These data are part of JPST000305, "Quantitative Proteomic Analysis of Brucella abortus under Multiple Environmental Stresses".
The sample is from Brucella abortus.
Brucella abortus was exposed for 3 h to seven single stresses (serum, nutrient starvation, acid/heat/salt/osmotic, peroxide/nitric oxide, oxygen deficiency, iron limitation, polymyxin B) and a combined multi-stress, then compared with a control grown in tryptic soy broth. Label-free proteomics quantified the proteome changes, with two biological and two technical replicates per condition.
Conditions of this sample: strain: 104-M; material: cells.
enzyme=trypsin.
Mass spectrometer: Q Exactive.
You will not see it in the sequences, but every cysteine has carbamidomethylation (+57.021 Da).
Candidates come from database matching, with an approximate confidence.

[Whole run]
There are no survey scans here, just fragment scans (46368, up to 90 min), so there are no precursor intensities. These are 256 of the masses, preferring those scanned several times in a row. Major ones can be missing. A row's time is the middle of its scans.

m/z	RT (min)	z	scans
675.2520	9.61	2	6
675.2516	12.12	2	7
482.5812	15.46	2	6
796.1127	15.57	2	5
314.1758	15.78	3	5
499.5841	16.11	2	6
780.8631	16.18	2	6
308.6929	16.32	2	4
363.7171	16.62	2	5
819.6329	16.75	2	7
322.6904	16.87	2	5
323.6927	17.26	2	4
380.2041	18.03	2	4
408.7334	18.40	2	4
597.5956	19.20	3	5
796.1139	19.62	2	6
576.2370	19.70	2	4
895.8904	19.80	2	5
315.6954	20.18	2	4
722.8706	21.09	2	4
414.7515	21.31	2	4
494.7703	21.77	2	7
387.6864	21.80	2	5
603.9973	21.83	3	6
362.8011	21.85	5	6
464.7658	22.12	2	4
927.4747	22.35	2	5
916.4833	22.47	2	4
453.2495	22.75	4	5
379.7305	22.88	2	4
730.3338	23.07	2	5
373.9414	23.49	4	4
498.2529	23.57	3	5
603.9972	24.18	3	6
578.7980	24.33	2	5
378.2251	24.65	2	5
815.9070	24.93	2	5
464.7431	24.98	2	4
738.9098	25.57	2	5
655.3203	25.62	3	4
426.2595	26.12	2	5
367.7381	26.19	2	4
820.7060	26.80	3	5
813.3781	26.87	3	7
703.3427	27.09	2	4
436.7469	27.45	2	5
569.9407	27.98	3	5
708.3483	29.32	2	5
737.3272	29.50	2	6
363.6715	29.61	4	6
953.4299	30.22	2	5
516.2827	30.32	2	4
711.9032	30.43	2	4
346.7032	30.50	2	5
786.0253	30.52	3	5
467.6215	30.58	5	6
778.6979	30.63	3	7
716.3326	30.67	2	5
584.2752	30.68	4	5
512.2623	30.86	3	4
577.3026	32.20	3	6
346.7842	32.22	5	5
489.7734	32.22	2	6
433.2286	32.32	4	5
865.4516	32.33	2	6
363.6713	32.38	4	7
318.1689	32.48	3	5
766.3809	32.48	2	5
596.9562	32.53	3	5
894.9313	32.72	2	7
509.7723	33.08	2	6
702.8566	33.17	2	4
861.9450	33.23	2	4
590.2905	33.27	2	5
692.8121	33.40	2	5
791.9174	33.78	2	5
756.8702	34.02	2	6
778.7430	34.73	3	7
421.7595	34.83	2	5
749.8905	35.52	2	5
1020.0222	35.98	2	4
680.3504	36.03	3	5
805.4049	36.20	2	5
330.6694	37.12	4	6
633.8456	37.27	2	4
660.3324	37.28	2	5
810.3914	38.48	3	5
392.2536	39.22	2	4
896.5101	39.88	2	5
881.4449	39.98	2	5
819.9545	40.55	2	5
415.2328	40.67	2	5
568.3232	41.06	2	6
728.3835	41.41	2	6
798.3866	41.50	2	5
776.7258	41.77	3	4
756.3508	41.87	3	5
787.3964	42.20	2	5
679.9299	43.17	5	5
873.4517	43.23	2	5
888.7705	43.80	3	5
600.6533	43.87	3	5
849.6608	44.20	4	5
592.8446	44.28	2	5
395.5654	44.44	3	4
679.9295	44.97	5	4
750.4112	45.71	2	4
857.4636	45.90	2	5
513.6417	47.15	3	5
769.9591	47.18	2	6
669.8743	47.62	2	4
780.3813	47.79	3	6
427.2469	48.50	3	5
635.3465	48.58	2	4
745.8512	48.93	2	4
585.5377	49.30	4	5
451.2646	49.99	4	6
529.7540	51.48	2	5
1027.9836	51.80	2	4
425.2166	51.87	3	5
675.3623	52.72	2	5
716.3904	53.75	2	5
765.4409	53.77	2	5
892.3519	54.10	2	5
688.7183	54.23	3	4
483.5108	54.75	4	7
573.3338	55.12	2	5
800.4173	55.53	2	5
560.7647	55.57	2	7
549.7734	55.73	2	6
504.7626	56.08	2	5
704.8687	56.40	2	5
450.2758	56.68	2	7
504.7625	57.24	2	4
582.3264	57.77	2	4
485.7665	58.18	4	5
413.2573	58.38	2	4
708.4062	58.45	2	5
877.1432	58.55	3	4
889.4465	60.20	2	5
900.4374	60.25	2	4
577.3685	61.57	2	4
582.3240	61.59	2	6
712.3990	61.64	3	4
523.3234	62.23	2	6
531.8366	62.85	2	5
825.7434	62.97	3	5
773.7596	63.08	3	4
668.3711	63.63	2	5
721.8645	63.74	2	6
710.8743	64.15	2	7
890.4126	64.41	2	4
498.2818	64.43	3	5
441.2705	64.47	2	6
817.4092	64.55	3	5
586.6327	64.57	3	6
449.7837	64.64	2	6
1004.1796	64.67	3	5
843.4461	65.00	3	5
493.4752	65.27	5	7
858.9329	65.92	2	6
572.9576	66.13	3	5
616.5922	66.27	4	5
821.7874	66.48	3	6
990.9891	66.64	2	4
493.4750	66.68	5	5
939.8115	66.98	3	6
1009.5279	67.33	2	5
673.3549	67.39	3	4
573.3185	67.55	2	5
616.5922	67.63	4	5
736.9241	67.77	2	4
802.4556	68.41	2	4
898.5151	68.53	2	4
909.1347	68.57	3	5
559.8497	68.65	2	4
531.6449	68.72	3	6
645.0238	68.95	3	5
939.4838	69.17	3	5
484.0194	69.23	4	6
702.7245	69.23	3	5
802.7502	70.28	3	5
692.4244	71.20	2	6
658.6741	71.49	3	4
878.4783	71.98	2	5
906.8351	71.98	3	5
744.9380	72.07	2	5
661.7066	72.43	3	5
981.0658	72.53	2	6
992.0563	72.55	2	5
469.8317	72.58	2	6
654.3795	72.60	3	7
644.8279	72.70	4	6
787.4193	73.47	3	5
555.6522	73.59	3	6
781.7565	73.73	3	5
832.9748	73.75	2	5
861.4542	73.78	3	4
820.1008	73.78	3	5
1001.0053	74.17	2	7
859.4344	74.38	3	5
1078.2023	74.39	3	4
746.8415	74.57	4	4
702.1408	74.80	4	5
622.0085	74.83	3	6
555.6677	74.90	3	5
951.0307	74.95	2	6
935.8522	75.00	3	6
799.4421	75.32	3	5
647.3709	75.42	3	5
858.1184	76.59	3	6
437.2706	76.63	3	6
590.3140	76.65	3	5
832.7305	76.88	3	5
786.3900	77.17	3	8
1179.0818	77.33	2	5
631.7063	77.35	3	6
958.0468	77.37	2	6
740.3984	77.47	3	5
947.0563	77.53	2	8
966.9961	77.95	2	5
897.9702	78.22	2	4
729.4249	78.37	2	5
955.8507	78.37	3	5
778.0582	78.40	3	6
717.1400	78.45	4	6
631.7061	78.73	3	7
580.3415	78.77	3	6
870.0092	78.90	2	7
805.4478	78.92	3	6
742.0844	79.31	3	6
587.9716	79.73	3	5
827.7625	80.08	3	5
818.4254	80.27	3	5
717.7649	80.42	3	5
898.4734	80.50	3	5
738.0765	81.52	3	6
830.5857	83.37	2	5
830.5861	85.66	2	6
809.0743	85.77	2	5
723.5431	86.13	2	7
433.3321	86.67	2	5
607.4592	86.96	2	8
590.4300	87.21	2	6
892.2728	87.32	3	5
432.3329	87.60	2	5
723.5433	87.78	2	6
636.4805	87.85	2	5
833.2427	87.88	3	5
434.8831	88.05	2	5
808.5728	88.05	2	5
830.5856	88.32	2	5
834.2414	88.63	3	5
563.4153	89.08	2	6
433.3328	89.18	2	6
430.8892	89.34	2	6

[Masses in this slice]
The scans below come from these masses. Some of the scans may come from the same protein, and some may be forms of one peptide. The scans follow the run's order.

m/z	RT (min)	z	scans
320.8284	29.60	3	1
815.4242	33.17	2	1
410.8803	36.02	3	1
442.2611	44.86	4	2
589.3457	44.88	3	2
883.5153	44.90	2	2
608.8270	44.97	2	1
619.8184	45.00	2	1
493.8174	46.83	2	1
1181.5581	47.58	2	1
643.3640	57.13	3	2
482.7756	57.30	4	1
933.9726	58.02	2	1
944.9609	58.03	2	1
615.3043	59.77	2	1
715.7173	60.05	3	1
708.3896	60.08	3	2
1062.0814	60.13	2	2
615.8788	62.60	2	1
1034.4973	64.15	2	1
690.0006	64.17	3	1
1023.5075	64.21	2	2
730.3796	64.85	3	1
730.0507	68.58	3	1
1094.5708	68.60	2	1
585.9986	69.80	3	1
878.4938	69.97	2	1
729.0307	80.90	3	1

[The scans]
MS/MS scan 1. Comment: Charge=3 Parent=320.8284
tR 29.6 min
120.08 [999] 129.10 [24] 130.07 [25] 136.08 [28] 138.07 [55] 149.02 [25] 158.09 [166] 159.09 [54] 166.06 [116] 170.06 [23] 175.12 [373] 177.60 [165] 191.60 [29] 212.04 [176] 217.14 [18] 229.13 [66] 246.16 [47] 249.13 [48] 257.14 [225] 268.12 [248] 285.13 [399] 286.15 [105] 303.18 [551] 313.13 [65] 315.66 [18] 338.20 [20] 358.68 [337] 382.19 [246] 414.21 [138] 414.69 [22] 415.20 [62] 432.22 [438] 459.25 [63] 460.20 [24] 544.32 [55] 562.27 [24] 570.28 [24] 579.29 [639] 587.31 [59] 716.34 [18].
Peptide: PFHFEGAR
Assignment confidence: very strong
Protein: Cell division protein FtsZ (ftsZ, Q57C84)
Fragment ions: 175.12 is y1, 246.16 is y2, 303.18 is y3, 432.22 is y4, 579.29 is y5, 716.34 is y6, 358.68 is y6++, 382.19 is b3, 191.60 is b3++, 158.09 is y1-NH3, 229.13 is y2-NH3, 286.15 is y3-NH3, 414.21 is y4-H2O, 415.20 is y4-NH3, 562.27 is y5-NH3, 217.14 is a2, 257.14 is internal-FH-CO, 285.13 is internal-FH, 120.08 is Imm-F

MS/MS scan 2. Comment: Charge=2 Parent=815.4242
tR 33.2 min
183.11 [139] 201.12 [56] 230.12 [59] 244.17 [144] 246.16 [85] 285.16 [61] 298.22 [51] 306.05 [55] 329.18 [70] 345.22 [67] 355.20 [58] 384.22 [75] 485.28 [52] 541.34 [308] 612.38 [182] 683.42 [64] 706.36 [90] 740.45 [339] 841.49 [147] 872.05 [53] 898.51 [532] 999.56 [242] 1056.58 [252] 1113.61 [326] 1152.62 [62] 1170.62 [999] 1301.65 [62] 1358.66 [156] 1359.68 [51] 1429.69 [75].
Peptide: VTAGMGGGTGTGAAPVVAR
Assignment confidence: very strong
Protein: Cell division protein FtsZ (ftsZ, Q57C84)
Fragment ions: 246.16 is y2, 345.22 is y3, 541.34 is y5, 612.38 is y6, 683.42 is y7, 740.45 is y8, 841.49 is y9, 898.51 is y10, 999.56 is y11, 1056.58 is y12, 1113.61 is y13, 1170.62 is y14, 1301.65 is y15, 1358.66 is y16, 1429.69 is y17, 201.12 is b2, 329.18 is b4, 1152.62 is y14-H2O, 706.36 is y17-H2O++, 183.11 is b2-H2O, 244.17 is a3, 230.12 is internal-TAG

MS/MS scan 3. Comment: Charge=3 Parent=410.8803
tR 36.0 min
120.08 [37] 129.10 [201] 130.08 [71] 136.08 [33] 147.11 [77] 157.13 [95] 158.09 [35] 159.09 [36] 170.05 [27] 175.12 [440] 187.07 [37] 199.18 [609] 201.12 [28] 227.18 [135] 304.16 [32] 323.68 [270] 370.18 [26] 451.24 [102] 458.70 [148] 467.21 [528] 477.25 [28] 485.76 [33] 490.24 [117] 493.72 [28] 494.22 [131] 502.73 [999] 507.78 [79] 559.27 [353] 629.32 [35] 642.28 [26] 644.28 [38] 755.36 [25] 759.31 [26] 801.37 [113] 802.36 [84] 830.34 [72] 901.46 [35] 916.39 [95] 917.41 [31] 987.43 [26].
Peptide: LLAN(deam)GDRWER
Assignment confidence: moderate
Protein: NADH-quinone oxidoreductase subunit I (nuoI, Q57DU3), if the peptide is right
Fragment ions: 175.12 is y1, 304.16 is y2, 490.24 is y3, 323.68 is y4++, 467.21 is y7++, 502.73 is y8++, 559.27 is y9++, 227.18 is b2, 158.09 is y1-NH3, 629.32 is y4-NH3, 801.37 is y6-NH3, 916.39 is y7-NH3, 458.70 is y7-NH3++, 987.43 is y8-NH3, 493.72 is y8-H2O++, 494.22 is y8-NH3++, 199.18 is a2, 187.07 is internal-AN(deam), 159.09 is Imm-W

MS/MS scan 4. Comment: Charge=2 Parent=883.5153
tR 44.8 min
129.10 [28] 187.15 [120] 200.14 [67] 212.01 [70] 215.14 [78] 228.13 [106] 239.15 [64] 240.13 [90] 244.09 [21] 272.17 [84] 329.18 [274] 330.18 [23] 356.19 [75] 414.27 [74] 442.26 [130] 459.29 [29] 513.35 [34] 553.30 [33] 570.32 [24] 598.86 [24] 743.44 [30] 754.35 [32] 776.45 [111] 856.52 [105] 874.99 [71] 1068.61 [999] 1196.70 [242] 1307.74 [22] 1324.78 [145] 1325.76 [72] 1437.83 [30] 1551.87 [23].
Peptide: TINLQKPDITELKPR
Assignment confidence: very strong
Protein: Cell division protein FtsZ (ftsZ, Q57C84)
Fragment ions: 272.17 is y2, 513.35 is y4, 743.44 is y6, 856.52 is y7, 1068.61 is y9, 1196.70 is y10, 598.86 is y10++, 1324.78 is y11, 1437.83 is y12, 1551.87 is y13, 776.45 is y13++, 215.14 is b2, 329.18 is b3, 442.26 is b4, 570.32 is b5, 1307.74 is y11-NH3, 553.30 is b5-NH3, 187.15 is a2, 414.27 is a4, 874.99 is prec-NH3++, 200.14 is internal-IN-CO, 228.13 is internal-IN, 356.19 is internal-NLQ

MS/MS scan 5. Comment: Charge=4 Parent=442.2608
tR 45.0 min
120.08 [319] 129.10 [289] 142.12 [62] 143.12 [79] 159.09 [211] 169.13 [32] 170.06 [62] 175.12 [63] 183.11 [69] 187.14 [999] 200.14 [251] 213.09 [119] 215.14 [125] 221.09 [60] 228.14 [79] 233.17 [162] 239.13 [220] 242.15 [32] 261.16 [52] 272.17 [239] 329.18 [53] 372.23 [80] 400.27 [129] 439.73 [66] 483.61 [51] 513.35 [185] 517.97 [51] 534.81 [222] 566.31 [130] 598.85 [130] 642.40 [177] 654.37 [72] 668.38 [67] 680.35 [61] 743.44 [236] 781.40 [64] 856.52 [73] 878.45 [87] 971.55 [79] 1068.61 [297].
The same neutral mass as scan 4, in a different charge state and at about the same time. The peaks in common include that scan's b2, b3, y2, y4, y6, y7, y9 and y10++.
Peptide: TINLQKPDITELKPR
Assignment confidence: very strong
Protein: Cell division protein FtsZ (ftsZ, Q57C84)
Fragment ions: 175.12 is y1, 272.17 is y2, 400.27 is y3, 513.35 is y4, 642.40 is y5, 743.44 is y6, 372.23 is y6++, 856.52 is y7, 971.55 is y8, 1068.61 is y9, 534.81 is y9++, 598.85 is y10++, 517.97 is y13+++, 215.14 is b2, 329.18 is b3, 654.37 is y11-NH3++, 187.14 is a2, 200.14 is internal-IN-CO, 213.09 is internal-PD, 228.14 is internal-IN, 242.15 is internal-LQ

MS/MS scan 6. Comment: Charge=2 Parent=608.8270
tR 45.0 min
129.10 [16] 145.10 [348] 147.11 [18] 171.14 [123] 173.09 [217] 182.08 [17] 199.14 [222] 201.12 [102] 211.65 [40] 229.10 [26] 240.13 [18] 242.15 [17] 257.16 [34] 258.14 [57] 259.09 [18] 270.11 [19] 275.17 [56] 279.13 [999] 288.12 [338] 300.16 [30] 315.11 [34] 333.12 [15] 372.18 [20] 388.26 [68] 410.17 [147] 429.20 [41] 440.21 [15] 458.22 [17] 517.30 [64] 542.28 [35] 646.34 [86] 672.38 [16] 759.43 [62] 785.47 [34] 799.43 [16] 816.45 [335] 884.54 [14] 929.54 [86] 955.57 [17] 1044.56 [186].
Peptide: TADLGIEELQK
Assignment confidence: very strong
Protein: Cell division protein FtsZ (ftsZ, Q57C84)
Fragment ions: 147.11 is y1, 275.17 is y2, 388.26 is y3, 517.30 is y4, 646.34 is y5, 759.43 is y6, 816.45 is y7, 929.54 is y8, 1044.56 is y9, 173.09 is b2, 288.12 is b3, 458.22 is b5, 129.10 is y1-H2O, 257.16 is y2-H2O, 258.14 is y2-NH3, 799.43 is y7-NH3, 270.11 is b3-H2O, 440.21 is b5-H2O, 145.10 is a2, 242.15 is internal-LQ, 259.09 is internal-EE, 300.16 is internal-ADL, 372.18 is internal-IEE, 429.20 is internal-GIEE

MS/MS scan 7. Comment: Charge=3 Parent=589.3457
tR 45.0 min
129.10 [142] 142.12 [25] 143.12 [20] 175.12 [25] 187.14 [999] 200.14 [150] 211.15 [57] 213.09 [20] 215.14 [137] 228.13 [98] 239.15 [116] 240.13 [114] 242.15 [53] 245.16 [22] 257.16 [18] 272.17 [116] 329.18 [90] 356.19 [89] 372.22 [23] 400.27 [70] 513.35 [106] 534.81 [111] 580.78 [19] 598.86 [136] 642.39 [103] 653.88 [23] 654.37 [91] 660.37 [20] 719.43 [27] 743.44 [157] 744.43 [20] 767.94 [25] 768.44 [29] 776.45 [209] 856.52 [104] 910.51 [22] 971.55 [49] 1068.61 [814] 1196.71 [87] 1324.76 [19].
The same neutral mass as scan 4, at another charge and at about the same time. Recurring here: scan 4's y4, y6, y7, y9, y10, y10++, y11 and y13++.
Peptide: TINLQKPDITELKPR
Assignment confidence: very strong
Protein: Cell division protein FtsZ (ftsZ, Q57C84)
Fragment ions: 175.12 is y1, 272.17 is y2, 400.27 is y3, 513.35 is y4, 642.39 is y5, 743.44 is y6, 372.22 is y6++, 856.52 is y7, 971.55 is y8, 1068.61 is y9, 534.81 is y9++, 1196.71 is y10, 598.86 is y10++, 1324.76 is y11, 719.43 is y12++, 776.45 is y13++, 215.14 is b2, 329.18 is b3, 910.51 is b8, 653.88 is y11-H2O++, 654.37 is y11-NH3++, 767.94 is y13-NH3++, 187.14 is a2, 200.14 is internal-IN-CO, 213.09 is internal-PD, 228.13 is internal-IN, 242.15 is internal-LQ, 257.16 is internal-QK, 356.19 is internal-NLQ, 768.44 is y13-NH3++ 13C

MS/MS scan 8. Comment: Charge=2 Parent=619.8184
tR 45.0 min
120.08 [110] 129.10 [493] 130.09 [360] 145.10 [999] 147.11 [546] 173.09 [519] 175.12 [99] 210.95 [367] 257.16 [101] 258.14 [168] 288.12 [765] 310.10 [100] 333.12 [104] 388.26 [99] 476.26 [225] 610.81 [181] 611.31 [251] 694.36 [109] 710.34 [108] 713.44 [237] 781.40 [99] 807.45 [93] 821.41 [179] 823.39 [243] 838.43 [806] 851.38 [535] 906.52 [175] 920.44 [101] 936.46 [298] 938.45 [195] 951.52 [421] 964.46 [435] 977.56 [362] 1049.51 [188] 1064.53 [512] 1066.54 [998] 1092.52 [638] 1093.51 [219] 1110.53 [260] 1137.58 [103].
Relative to scan 6, the neutral mass is about 21.98 Da heavier. Shared peaks include that scan's b2, b3, y1 and y3. Moved by the same mass: that scan's y6 to 781.40, y7 to 838.43, y8 to 951.52, y9 to 1066.54.
Peptide: TADLGIEELQK, carrying a sodium ion in place of a proton (+21.982 Da) at an undetermined site
Assignment confidence: strong
Protein: Cell division protein FtsZ (ftsZ, Q57C84)
Fragment ions: 147.11 is y1, 388.26 is y3, 781.40 is y6, 838.43 is y7, 951.52 is y8, 476.26 is y8++, 1066.54 is y9, 1137.58 is y10, 173.09 is b2, 288.12 is b3, 851.38 is b8, 964.46 is b9, 1092.52 is b10, 129.10 is y1-H2O, 130.09 is y1-NH3, 257.16 is y2-H2O, 258.14 is y2-NH3, 821.41 is y7-NH3, 145.10 is a2, 1064.53 is a10, 610.81 is prec-H2O++, 611.31 is prec-NH3++

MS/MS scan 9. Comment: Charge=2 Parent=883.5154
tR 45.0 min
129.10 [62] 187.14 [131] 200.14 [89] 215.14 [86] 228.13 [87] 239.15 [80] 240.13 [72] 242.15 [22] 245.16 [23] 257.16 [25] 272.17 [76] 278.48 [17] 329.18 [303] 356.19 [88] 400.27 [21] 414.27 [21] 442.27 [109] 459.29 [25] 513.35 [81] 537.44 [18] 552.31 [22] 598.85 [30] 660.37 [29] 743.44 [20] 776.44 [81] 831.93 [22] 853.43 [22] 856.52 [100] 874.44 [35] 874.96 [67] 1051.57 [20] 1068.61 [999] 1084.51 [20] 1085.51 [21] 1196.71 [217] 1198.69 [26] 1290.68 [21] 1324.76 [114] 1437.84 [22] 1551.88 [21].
Same precursor as scan 4 and at about the same time. The peaks in common include that scan's y7, y9, y10, y10++, y11, y12, y13 and y13++.
Peptide: TINLQKPDITELKPR
Assignment confidence: very strong
Protein: Cell division protein FtsZ (ftsZ, Q57C84)
Fragment ions: 272.17 is y2, 400.27 is y3, 513.35 is y4, 743.44 is y6, 856.52 is y7, 1068.61 is y9, 1196.71 is y10, 598.85 is y10++, 1324.76 is y11, 1437.84 is y12, 1551.88 is y13, 776.44 is y13++, 215.14 is b2, 329.18 is b3, 442.27 is b4, 1051.57 is y9-NH3, 552.31 is b5-H2O, 187.14 is a2, 414.27 is a4, 200.14 is internal-IN-CO, 228.13 is internal-IN, 242.15 is internal-LQ, 257.16 is internal-QK, 356.19 is internal-NLQ

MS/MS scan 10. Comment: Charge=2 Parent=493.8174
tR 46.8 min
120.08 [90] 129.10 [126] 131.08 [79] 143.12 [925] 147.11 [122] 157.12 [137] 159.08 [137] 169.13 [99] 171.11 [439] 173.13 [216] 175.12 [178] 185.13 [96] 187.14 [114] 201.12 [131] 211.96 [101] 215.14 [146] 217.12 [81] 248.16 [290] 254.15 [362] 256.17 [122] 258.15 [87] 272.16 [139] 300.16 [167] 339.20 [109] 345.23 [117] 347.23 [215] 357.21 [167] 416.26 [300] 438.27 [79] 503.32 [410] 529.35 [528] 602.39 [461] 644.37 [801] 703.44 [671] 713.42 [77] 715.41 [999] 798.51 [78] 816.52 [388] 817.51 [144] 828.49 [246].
Peptide: GILTVGVVTK
Assignment confidence: very strong
Protein: Cell division protein FtsZ (ftsZ, Q57C84)
Fragment ions: 147.11 is y1, 248.16 is y2, 347.23 is y3, 503.32 is y5, 602.39 is y6, 703.44 is y7, 816.52 is y8, 171.11 is b2, 129.10 is y1-H2O, 798.51 is y8-H2O, 143.12 is a2, 256.17 is internal-VGV, 258.15 is internal-TVG, 357.21 is internal-TVGV

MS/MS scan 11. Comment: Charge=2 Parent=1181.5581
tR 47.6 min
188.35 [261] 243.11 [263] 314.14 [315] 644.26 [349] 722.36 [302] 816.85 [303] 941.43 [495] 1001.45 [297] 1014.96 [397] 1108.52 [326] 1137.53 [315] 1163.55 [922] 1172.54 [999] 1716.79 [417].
Peptide: no confident match

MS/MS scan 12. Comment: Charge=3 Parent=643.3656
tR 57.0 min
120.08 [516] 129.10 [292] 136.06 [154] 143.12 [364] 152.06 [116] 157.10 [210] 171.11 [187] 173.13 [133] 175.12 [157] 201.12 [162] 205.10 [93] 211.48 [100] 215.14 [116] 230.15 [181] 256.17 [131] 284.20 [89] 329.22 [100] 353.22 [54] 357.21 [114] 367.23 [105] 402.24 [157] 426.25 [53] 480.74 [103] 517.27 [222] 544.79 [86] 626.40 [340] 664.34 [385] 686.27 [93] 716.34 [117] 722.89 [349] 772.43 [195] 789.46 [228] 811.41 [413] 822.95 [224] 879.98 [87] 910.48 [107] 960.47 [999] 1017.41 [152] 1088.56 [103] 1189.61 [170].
Relative to scan 10, the neutral mass is about 941.45 Da heavier. The peaks in common include scan 10's b2. Moved by the same mass: that scan's y1 to 1088.56 (y9 here), y2 to 1189.61 (y10 here).
Peptide: GILTVGVVTKPFHFEGAR
Assignment confidence: very strong
Protein: Cell division protein FtsZ (ftsZ, Q57C84)
Fragment ions: 175.12 is y1, 716.34 is y6, 960.47 is y8, 480.74 is y8++, 1088.56 is y9, 544.79 is y9++, 1189.61 is y10, 722.89 is y13++, 772.43 is y14++, 822.95 is y15++, 171.11 is b2, 284.20 is b3, 367.23 is b4-H2O, 143.12 is a2, 129.10 is internal-VG-CO, 157.10 is internal-VG, 173.13 is internal-TV-CO, 201.12 is internal-TV, 215.14 is internal-LT, 230.15 is internal-TK, 256.17 is internal-VGV, 329.22 is internal-VTK, 357.21 is internal-TVGV, 120.08 is Imm-F

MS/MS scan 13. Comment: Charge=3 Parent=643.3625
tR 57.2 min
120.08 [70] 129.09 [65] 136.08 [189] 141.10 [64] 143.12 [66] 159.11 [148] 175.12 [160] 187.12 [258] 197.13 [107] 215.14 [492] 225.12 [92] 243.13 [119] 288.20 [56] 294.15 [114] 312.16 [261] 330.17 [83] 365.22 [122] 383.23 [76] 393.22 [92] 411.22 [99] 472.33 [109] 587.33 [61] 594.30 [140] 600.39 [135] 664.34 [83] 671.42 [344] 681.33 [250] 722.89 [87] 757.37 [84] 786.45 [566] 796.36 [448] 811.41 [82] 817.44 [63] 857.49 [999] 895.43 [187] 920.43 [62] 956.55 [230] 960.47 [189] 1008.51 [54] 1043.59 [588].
The same precursor as scan 12 and at about the same time. Shared peaks include scan 12's y1, y8 and y13++.
Peptide: GILTVGVVTKPFHFEGAR
Assignment confidence: weak
Protein: Cell division protein FtsZ (ftsZ, Q57C84), if the peptide is right
Fragment ions: 175.12 is y1, 960.47 is y8, 722.89 is y13++, 143.12 is a2, 120.08 is Imm-F

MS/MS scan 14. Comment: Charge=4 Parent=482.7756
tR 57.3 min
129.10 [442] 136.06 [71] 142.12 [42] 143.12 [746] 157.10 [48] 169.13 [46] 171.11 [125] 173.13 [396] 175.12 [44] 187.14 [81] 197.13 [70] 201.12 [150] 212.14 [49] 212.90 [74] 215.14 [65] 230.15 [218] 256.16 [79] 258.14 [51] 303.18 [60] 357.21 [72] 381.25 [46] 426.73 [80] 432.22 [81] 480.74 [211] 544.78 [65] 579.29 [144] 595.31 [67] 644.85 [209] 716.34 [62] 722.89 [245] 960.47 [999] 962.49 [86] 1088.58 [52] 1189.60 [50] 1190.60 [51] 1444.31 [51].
Same neutral mass as scan 12, in a different charge state and at about the same time. Recurring here: that scan's y1, y6, y8, y8++, y9, y9++, y10 and y13++.
Peptide: GILTVGVVTKPFHFEGAR
Assignment confidence: very strong
Protein: Cell division protein FtsZ (ftsZ, Q57C84)
Fragment ions: 175.12 is y1, 303.18 is y3, 432.22 is y4, 579.29 is y5, 716.34 is y6, 960.47 is y8, 480.74 is y8++, 1088.58 is y9, 544.78 is y9++, 1189.60 is y10, 595.31 is y10++, 644.85 is y11++, 722.89 is y13++, 171.11 is b2, 143.12 is a2, 129.10 is internal-VG-CO, 157.10 is internal-VG, 173.13 is internal-TV-CO, 187.14 is internal-LT-CO, 197.13 is internal-LT-H2O, 201.12 is internal-TV, 212.14 is internal-TK-H2O, 215.14 is internal-LT, 230.15 is internal-TK, 256.16 is internal-VGV, 258.14 is internal-TVG, 357.21 is internal-TVGV, 1190.60 is y10 13C

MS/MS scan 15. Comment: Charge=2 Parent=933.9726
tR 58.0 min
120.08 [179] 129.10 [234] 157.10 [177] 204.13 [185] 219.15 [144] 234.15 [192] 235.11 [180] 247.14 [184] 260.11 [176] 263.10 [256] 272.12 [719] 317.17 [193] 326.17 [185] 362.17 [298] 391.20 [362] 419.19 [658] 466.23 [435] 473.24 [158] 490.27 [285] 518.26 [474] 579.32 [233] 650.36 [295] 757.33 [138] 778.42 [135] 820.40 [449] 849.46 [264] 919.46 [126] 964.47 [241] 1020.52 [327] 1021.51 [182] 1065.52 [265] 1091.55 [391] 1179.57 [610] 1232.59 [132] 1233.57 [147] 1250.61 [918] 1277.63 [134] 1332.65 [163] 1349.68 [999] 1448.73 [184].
Peptide: GVDFVVANTDAQALTMSK
Assignment confidence: very strong
Protein: Cell division protein FtsZ (ftsZ, Q57C84)
Fragment ions: 234.15 is y2, 466.23 is y4, 579.32 is y5, 650.36 is y6, 778.42 is y7, 849.46 is y8, 964.47 is y9, 1065.52 is y10, 1179.57 is y11, 1250.61 is y12, 1349.68 is y13, 1448.73 is y14, 157.10 is b2, 272.12 is b3, 419.19 is b4, 518.26 is b5, 1232.59 is y12-H2O, 1233.57 is y12-NH3, 1332.65 is y13-NH3, 129.10 is a2, 391.20 is a4, 219.15 is internal-FV-CO, 235.11 is internal-DF-CO, 247.14 is internal-FV, 263.10 is internal-DF, 362.17 is internal-VDF, 120.08 is Imm-F
Further peaks fit a co-eluting peptide: GAMIDTWATVGSCAQIGK (2+), giving 204.13 is y2, 260.11 is b3, 820.40 is y8, 1020.52 is y10, 1091.55 is y11, 1277.63 is y12

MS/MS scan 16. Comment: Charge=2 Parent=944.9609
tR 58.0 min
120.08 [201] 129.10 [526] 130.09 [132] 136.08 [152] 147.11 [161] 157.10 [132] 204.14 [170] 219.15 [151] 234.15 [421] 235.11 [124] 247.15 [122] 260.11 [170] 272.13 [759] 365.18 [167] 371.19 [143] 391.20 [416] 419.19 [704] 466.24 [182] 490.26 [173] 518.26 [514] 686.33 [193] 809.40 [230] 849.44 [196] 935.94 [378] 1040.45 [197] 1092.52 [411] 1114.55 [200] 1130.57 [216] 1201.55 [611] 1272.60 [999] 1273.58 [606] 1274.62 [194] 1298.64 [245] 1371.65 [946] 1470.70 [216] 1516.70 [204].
Relative to scan 15, the neutral mass is about 21.98 Da heavier. Recurring here: that scan's b2, b3, b4, b5, y2 and y4. Shifted by that mass: that scan's y11 to 1201.55, y12 to 1272.60, y13 to 1371.65, y14 to 1470.70.
Peptide: GVDFVVANTDAQALTMSK with a sodium ion in place of a proton (+21.982 Da) (unlocalised)
Assignment confidence: strong
Protein: Cell division protein FtsZ (ftsZ, Q57C84)
Fragment ions: 147.11 is y1, 234.15 is y2, 365.18 is y3, 466.24 is y4, 849.44 is y8, 1201.55 is y11, 1272.60 is y12, 1371.65 is y13, 686.33 is y13++, 1470.70 is y14, 809.40 is y15++, 157.10 is b2, 272.13 is b3, 419.19 is b4, 518.26 is b5, 1040.45 is b10, 130.09 is y1-NH3, 129.10 is a2, 391.20 is a4, 219.15 is internal-FV-CO, 247.15 is internal-FV, 120.08 is Imm-F

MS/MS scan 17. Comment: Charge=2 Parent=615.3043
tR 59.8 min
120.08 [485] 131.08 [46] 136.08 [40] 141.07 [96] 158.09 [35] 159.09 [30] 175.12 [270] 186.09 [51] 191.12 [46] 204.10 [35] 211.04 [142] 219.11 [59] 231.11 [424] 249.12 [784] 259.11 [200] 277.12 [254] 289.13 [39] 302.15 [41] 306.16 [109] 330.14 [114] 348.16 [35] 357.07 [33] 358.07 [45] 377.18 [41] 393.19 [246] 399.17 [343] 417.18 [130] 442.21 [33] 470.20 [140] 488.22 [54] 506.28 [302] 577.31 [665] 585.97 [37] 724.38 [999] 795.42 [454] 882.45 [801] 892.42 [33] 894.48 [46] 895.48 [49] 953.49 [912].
Peptide: EFASAFALSMR
Assignment confidence: very strong
Protein: NADH-quinone oxidoreductase subunit I (nuoI, Q57DU3)
Fragment ions: 175.12 is y1, 306.16 is y2, 393.19 is y3, 506.28 is y4, 577.31 is y5, 724.38 is y6, 795.42 is y7, 882.45 is y8, 953.49 is y9, 277.12 is b2, 348.16 is b3, 158.09 is y1-NH3, 289.13 is y2-NH3, 259.11 is b2-H2O, 330.14 is b3-H2O, 417.18 is b4-H2O, 488.22 is b5-H2O, 249.12 is a2, 191.12 is internal-FA-CO, 219.11 is internal-FA, 377.18 is internal-FASA, 120.08 is Imm-F

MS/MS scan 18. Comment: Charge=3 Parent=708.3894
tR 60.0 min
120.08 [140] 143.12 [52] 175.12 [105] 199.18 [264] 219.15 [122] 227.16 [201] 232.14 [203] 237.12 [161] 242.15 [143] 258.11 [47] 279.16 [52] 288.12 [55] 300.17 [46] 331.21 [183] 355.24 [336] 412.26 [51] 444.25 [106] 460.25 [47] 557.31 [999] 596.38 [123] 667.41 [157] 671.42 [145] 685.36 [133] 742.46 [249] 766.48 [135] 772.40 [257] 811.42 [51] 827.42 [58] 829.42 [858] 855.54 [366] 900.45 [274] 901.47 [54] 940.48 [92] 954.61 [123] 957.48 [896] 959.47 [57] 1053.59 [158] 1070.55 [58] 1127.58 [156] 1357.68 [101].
Peptide: IIQLGAAVTEGLGAGSQPEVGR
Assignment confidence: very strong
Protein: Cell division protein FtsZ (ftsZ, Q57C84)
Fragment ions: 175.12 is y1, 232.14 is y2, 331.21 is y3, 460.25 is y4, 557.31 is y5, 279.16 is y5++, 685.36 is y6, 772.40 is y7, 829.42 is y8, 900.45 is y9, 957.48 is y10, 1070.55 is y11, 1127.58 is y12, 1357.68 is y14, 355.24 is b3, 596.38 is b6, 667.41 is b7, 766.48 is b8, 1053.59 is b11, 811.42 is y8-H2O, 940.48 is y20-NH3++, 199.18 is a2, 242.15 is internal-IQ, 288.12 is internal-TEG, 412.26 is internal-IQLG

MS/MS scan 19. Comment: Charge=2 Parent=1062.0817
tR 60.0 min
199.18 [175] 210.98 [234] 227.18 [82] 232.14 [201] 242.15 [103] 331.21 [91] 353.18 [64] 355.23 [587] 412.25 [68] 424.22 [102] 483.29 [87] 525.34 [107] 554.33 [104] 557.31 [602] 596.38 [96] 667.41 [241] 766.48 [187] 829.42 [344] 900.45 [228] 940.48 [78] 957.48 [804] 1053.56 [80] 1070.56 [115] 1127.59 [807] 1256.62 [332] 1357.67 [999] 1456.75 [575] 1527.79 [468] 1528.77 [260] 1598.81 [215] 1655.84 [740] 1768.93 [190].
The same neutral mass as scan 18, at another charge and at about the same time. The peaks in common include scan 18's y3, y5, y8, y9, y10, y11, y12 and y14.
Peptide: IIQLGAAVTEGLGAGSQPEVGR
Assignment confidence: very strong
Protein: Cell division protein FtsZ (ftsZ, Q57C84)
Fragment ions: 232.14 is y2, 331.21 is y3, 557.31 is y5, 829.42 is y8, 900.45 is y9, 957.48 is y10, 1070.56 is y11, 1127.59 is y12, 1256.62 is y13, 1357.67 is y14, 1456.75 is y15, 1527.79 is y16, 1598.81 is y17, 1655.84 is y18, 1768.93 is y19, 227.18 is b2, 355.23 is b3, 525.34 is b5, 596.38 is b6, 667.41 is b7, 766.48 is b8, 940.48 is y20-NH3++, 199.18 is a2, 1053.56 is prec-NH3++, 242.15 is internal-IQ, 412.25 is internal-IQLG

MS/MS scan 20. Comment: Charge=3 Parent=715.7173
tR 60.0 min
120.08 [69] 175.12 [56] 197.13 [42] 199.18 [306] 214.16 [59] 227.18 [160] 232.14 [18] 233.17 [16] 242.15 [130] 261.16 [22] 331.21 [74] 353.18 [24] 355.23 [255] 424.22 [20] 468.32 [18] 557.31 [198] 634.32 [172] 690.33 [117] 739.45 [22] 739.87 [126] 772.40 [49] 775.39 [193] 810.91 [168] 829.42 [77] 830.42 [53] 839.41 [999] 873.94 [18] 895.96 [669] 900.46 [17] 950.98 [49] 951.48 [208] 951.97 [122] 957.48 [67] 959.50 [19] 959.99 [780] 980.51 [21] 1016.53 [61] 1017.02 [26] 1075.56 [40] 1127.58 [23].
Relative to scan 19, the neutral mass is about 21.98 Da heavier. The peaks in common include scan 19's b3, y2, y3, y5, y8, y9, y10 and y12.
Peptide: IIQLGAAVTEGLGAGSQPEVGR with a sodium ion in place of a proton (+21.982 Da) (unlocalised)
Assignment confidence: strong
Protein: Cell division protein FtsZ (ftsZ, Q57C84)
Fragment ions: 175.12 is y1, 232.14 is y2, 331.21 is y3, 557.31 is y5, 772.40 is y7, 829.42 is y8, 900.46 is y9, 957.48 is y10, 1127.58 is y12, 690.33 is y14++, 739.87 is y15++, 775.39 is y16++, 810.91 is y17++, 839.41 is y18++, 895.96 is y19++, 959.99 is y20++, 1016.53 is y21++, 227.18 is b2, 355.23 is b3, 468.32 is b4, 830.42 is y18-H2O++, 950.98 is y20-H2O++, 951.48 is y20-NH3++, 199.18 is a2, 214.16 is internal-IQ-CO, 242.15 is internal-IQ

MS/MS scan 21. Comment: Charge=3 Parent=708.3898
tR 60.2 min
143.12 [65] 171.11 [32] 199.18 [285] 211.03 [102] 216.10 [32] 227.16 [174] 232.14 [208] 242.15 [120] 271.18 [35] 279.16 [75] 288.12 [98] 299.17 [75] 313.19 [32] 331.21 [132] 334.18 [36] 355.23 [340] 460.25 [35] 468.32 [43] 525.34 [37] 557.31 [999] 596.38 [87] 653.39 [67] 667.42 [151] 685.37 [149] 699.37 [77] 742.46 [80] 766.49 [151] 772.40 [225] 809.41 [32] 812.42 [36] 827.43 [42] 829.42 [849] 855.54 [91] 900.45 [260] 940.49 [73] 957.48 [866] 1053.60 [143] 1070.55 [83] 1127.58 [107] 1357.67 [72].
The same precursor as scan 18 and at about the same time. The peaks in common include scan 18's y6, y7, y8, y9, y10, y11, y12 and y14.
Peptide: IIQLGAAVTEGLGAGSQPEVGR
Assignment confidence: very strong
Protein: Cell division protein FtsZ (ftsZ, Q57C84)
Fragment ions: 232.14 is y2, 331.21 is y3, 460.25 is y4, 557.31 is y5, 279.16 is y5++, 685.37 is y6, 772.40 is y7, 829.42 is y8, 900.45 is y9, 957.48 is y10, 1070.55 is y11, 1127.58 is y12, 1357.67 is y14, 355.23 is b3, 468.32 is b4, 525.34 is b5, 596.38 is b6, 667.42 is b7, 766.49 is b8, 1053.60 is b11, 334.18 is y6-H2O++, 940.49 is y20-NH3++, 199.18 is a2, 143.12 is internal-LG-CO, 171.11 is internal-LG, 216.10 is internal-SQ, 242.15 is internal-IQ, 288.12 is internal-TEG, 299.17 is internal-QLG, 313.19 is internal-LGAA

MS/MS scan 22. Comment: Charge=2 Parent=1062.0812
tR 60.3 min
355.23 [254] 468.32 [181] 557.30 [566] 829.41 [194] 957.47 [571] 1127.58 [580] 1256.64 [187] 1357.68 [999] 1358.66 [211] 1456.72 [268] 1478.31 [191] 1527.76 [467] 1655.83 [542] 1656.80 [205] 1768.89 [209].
Same neutral mass as scan 21, at another charge and at about the same time. The peaks in common include scan 21's b3, b4, y5, y8, y10, y12 and y14.
Peptide: IIQLGAAVTEGLGAGSQPEVGR
Assignment confidence: strong
Protein: Cell division protein FtsZ (ftsZ, Q57C84)
Fragment ions: 557.30 is y5, 829.41 is y8, 957.47 is y10, 1127.58 is y12, 1256.64 is y13, 1357.68 is y14, 1456.72 is y15, 1527.76 is y16, 1655.83 is y18, 1768.89 is y19, 355.23 is b3, 468.32 is b4

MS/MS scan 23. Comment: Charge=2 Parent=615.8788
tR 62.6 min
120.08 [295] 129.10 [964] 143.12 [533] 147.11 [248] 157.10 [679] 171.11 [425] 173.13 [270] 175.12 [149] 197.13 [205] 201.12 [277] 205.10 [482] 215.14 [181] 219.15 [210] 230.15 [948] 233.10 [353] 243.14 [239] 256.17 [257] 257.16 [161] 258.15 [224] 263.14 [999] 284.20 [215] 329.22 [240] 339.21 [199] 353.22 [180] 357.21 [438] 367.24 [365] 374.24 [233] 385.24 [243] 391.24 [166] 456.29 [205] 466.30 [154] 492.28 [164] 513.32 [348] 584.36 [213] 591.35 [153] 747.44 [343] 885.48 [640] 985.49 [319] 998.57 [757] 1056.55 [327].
Compared with scan 10, the neutral mass is about 244.12 Da heavier. Recurring here: that scan's b2. Moved by the same mass: scan 10's y1 to 391.24 (y3 here), y2 to 492.28 (y4 here), y3 to 591.35 (y5 here), y5 to 747.44 (y7 here).
Peptide: GILTVGVVTKPF
Assignment confidence: very strong
Protein: Cell division protein FtsZ (ftsZ, Q57C84)
Fragment ions: 263.14 is y2, 391.24 is y3, 492.28 is y4, 591.35 is y5, 747.44 is y7, 171.11 is b2, 284.20 is b3, 385.24 is b4, 367.24 is b4-H2O, 466.30 is b5-H2O, 143.12 is a2, 256.17 is internal-VGV, 258.15 is internal-TVG, 329.22 is internal-VTK, 357.21 is internal-TVGV, 120.08 is Imm-F

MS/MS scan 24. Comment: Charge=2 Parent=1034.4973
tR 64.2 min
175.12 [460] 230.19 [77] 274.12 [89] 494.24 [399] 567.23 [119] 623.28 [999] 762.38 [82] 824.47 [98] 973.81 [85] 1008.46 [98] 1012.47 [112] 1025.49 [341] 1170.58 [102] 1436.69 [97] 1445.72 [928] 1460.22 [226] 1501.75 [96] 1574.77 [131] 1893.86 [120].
Peptide: AMAAAEAAIANPLLDETSMR with a sodium ion in place of a proton (+21.982 Da) (unlocalised)
Assignment confidence: weak
Protein: Cell division protein FtsZ (ftsZ, Q57C84), if the peptide is right
Fragment ions: 175.12 is y1, 494.24 is y4, 623.28 is y5, 1501.75 is y14, 274.12 is b3, 567.23 is b6, 1445.72 is b15, 1574.77 is b16, 1893.86 is b19, 1025.49 is prec-H2O++

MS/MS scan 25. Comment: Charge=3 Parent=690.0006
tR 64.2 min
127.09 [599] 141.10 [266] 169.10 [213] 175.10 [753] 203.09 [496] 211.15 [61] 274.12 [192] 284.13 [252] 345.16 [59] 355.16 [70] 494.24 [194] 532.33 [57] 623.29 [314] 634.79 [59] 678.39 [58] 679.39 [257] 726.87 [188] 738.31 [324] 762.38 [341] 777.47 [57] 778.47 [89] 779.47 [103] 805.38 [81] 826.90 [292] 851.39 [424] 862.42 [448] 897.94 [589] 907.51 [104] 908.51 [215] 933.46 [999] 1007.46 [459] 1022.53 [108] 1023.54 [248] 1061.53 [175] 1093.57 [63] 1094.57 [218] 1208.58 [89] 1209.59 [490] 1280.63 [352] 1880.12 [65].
Peptide: none found

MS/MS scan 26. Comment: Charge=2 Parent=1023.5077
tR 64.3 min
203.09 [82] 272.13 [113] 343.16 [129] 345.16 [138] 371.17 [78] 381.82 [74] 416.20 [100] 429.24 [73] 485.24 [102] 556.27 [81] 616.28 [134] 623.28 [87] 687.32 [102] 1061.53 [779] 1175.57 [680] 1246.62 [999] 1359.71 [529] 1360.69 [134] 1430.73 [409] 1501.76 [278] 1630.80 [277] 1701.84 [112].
Peptide: AMAAAEAAIANPLLDETSMR
Assignment confidence: very strong
Protein: Cell division protein FtsZ (ftsZ, Q57C84)
Fragment ions: 623.28 is y5, 1061.53 is y9, 1175.57 is y10, 1246.62 is y11, 1359.71 is y12, 1430.73 is y13, 1501.76 is y14, 1630.80 is y15, 1701.84 is y16, 203.09 is b2, 345.16 is b4, 416.20 is b5, 616.28 is b7, 687.32 is b8, 272.13 is internal-AAE, 343.16 is internal-AAAE

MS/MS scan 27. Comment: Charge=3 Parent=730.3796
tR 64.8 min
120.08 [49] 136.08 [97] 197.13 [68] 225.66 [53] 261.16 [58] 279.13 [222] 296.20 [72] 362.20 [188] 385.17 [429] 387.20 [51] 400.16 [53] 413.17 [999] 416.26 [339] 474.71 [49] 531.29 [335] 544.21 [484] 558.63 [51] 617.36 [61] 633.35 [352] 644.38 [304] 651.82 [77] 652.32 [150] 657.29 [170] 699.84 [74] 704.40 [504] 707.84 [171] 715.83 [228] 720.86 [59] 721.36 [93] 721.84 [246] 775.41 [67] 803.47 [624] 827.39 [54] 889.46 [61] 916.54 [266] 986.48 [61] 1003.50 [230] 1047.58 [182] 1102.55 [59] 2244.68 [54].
Peptide: ITVFGVGGGGGNAVNNMIN(deam)AGLR
Assignment confidence: strong
Protein: Cell division protein FtsZ (ftsZ, Q57C84)
Fragment ions: 416.26 is y4, 531.29 is y5, 644.38 is y6, 775.41 is y7, 889.46 is y8, 1003.50 is y9, 1102.55 is y10, 617.36 is b6, 986.48 is y9-NH3, 721.36 is y15-NH3++, 197.13 is b2-H2O, 296.20 is b3-H2O, 120.08 is Imm-F

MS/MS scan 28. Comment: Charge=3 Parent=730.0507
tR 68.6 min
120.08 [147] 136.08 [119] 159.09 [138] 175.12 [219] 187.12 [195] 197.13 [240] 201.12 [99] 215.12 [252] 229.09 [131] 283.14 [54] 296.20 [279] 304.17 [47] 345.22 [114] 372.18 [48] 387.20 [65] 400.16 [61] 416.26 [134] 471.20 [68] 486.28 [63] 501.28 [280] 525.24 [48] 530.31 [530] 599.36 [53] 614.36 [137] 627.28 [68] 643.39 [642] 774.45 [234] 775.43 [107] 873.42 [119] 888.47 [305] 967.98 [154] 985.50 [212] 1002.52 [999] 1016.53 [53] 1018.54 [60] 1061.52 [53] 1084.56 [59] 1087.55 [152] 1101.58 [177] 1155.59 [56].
Relative to scan 27, this peptide measures about 0.99 Da lighter. Recurring here: that scan's y4. Shifted by that mass: scan 27's y5 to 530.31, y6 to 643.39, y8 to 888.47, y9 to 1002.52, y10 to 1101.58.
Peptide: ITVFGVGGGGGNAVNNMINAGLR
Assignment confidence: strong
Protein: Cell division protein FtsZ (ftsZ, Q57C84)
Fragment ions: 175.12 is y1, 345.22 is y3, 416.26 is y4, 530.31 is y5, 643.39 is y6, 888.47 is y8, 1002.52 is y9, 1101.58 is y10, 1087.55 is b13, 985.50 is y9-NH3, 1084.56 is y10-NH3, 1155.59 is y11-NH3, 197.13 is b2-H2O, 296.20 is b3-H2O, 599.36 is b6-H2O, 201.12 is internal-TV, 229.09 is internal-NN, 304.17 is internal-VFG, 120.08 is Imm-F

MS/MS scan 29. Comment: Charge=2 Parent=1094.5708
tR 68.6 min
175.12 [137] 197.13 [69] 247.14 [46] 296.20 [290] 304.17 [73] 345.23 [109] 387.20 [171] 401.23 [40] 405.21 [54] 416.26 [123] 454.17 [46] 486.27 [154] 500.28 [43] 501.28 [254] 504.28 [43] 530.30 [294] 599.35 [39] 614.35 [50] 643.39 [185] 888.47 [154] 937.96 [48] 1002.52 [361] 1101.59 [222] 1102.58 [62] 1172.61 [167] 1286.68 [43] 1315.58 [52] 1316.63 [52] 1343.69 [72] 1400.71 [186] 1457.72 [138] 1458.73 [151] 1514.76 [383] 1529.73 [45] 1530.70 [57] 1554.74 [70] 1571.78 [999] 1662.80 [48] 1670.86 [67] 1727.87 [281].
The same neutral mass as scan 28, in a different charge state and at about the same time. Shared peaks include that scan's y1, y3, y4, y5, y6, y8, y9 and y10.
Peptide: ITVFGVGGGGGNAVNNMINAGLR
Assignment confidence: very strong
Protein: Cell division protein FtsZ (ftsZ, Q57C84)
Fragment ions: 175.12 is y1, 345.23 is y3, 416.26 is y4, 530.30 is y5, 643.39 is y6, 888.47 is y8, 1002.52 is y9, 1101.59 is y10, 1172.61 is y11, 1286.68 is y12, 1343.69 is y13, 1400.71 is y14, 1457.72 is y15, 1514.76 is y16, 1571.78 is y17, 1670.86 is y18, 1727.87 is y19, 937.96 is y20++, 1554.74 is y17-NH3, 197.13 is b2-H2O, 296.20 is b3-H2O, 500.28 is b5-H2O, 599.35 is b6-H2O, 247.14 is internal-VF, 304.17 is internal-VFG, 405.21 is internal-TVFG, 1458.73 is y15 13C

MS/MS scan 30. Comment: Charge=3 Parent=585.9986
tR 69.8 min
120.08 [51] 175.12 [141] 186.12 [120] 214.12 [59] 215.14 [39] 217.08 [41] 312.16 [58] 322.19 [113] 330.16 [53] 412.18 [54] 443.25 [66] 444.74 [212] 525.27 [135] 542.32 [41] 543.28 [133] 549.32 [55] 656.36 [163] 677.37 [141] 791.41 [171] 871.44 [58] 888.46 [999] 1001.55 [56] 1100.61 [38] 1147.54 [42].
Peptide: NVDTLIVIPNQNLFR
Assignment confidence: very strong
Protein: Cell division protein FtsZ (ftsZ, Q57C84)
Fragment ions: 175.12 is y1, 322.19 is y2, 549.32 is y4, 677.37 is y5, 791.41 is y6, 888.46 is y7, 444.74 is y7++, 1001.55 is y8, 1100.61 is y9, 214.12 is b2, 543.28 is b5, 656.36 is b6, 871.44 is y7-NH3, 412.18 is b4-H2O, 525.27 is b5-H2O, 186.12 is a2, 215.14 is internal-TL, 217.08 is internal-DT, 312.16 is internal-DTL-H2O, 330.16 is internal-DTL, 443.25 is internal-DTLI, 120.08 is Imm-F

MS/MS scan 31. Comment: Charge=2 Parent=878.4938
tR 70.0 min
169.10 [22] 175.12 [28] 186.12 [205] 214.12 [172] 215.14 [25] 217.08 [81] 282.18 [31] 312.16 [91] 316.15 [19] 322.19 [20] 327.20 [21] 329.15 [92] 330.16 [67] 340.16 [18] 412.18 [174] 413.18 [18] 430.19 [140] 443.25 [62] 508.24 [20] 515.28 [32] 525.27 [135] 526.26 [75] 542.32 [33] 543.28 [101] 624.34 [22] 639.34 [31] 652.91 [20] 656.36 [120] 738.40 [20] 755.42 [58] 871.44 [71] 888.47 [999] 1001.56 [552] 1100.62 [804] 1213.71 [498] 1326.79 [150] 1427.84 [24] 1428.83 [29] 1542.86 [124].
The same neutral mass as scan 30, at another charge and at about the same time. Recurring here: that scan's b2, b5, b6, y1, y2, y7, y8 and y9.
Peptide: NVDTLIVIPNQNLFR
Assignment confidence: very strong
Protein: Cell division protein FtsZ (ftsZ, Q57C84)
Fragment ions: 175.12 is y1, 322.19 is y2, 888.47 is y7, 1001.56 is y8, 1100.62 is y9, 1213.71 is y10, 1326.79 is y11, 1427.84 is y12, 1542.86 is y13, 214.12 is b2, 329.15 is b3, 430.19 is b4, 543.28 is b5, 656.36 is b6, 871.44 is y7-NH3, 412.18 is b4-H2O, 525.27 is b5-H2O, 526.26 is b5-NH3, 639.34 is b6-NH3, 738.40 is b7-NH3, 186.12 is a2, 515.28 is a5, 215.14 is internal-TL, 217.08 is internal-DT, 316.15 is internal-VDT, 340.16 is internal-PNQ, 443.25 is internal-DTLI, 1428.83 is y12 13C

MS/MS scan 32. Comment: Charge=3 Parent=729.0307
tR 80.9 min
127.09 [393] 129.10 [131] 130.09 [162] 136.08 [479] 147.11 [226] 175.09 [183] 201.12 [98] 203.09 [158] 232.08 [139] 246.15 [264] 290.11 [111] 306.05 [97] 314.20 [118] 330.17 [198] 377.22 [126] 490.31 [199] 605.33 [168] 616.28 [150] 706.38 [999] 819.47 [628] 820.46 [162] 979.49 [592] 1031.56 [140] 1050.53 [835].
Peptide: AMADQVLYSGVACITDLMVK
Assignment confidence: strong
Protein: Cell division protein FtsZ (ftsZ, Q57C84)
Fragment ions: 377.22 is y3, 490.31 is y4, 605.33 is y5, 706.38 is y6, 819.47 is y7, 979.49 is y8, 1050.53 is y9, 203.09 is b2, 616.28 is b6, 129.10 is y1-H2O, 130.09 is y1-NH3, 175.09 is a2, 232.08 is internal-AC, 330.17 is internal-ITD, 136.08 is Imm-Y

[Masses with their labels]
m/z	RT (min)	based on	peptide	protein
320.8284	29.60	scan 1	PFHFEGAR	ftsZ
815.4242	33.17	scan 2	VTAGMGGGTGTGAAPVVAR	ftsZ
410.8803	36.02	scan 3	LLAN(deam)GDRWER (uncertain)	nuoI, if the peptide is right
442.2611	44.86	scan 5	TINLQKPDITELKPR	ftsZ
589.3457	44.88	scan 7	TINLQKPDITELKPR	ftsZ
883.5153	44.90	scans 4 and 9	TINLQKPDITELKPR	ftsZ
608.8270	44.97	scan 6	TADLGIEELQK	ftsZ
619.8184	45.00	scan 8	TADLGIEELQK plus a sodium ion in place of a proton (+21.982 Da), site not determined	ftsZ
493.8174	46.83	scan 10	GILTVGVVTK	ftsZ
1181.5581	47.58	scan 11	unlabelled	-
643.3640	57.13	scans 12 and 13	GILTVGVVTKPFHFEGAR	ftsZ
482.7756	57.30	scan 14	GILTVGVVTKPFHFEGAR	ftsZ
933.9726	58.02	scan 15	GVDFVVANTDAQALTMSK	ftsZ
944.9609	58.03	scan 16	GVDFVVANTDAQALTMSK with a sodium ion in place of a proton (+21.982 Da) (unlocalised)	ftsZ
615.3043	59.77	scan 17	EFASAFALSMR	nuoI
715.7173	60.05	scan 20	IIQLGAAVTEGLGAGSQPEVGR + a sodium ion in place of a proton (+21.982 Da) (site open)	ftsZ
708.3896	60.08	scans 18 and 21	IIQLGAAVTEGLGAGSQPEVGR	ftsZ
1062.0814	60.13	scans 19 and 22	IIQLGAAVTEGLGAGSQPEVGR	ftsZ
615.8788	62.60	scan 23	GILTVGVVTKPF	ftsZ
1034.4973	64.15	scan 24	AMAAAEAAIANPLLDETSMR with a sodium ion in place of a proton (+21.982 Da); the site is not settled (only a guess)	ftsZ, if the peptide is right
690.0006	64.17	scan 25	unlabelled	-
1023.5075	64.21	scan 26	AMAAAEAAIANPLLDETSMR	ftsZ
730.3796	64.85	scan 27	ITVFGVGGGGGNAVNNMIN(deam)AGLR	ftsZ
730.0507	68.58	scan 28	ITVFGVGGGGGNAVNNMINAGLR	ftsZ
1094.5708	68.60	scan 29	ITVFGVGGGGGNAVNNMINAGLR	ftsZ
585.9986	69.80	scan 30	NVDTLIVIPNQNLFR	ftsZ
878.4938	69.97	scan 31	NVDTLIVIPNQNLFR	ftsZ
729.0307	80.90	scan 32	AMADQVLYSGVACITDLMVK	ftsZ

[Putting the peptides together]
- Scans 1, 2, 4, 5, 6, 7, 8, 9, 10, 12, 14, 15, 16, 18, 19, 20, 21, 22, 23, 26, 27, 28, 29, 30, 31 and 32: 13 peptides of Cell division protein FtsZ (ftsZ, Q57C84). These scans cover residues 2-57, 61-82, 104-122, 128-145, 149-174, 187-206 and 240-259 of its 566 residues. Scans 13 and 24 may belong here too.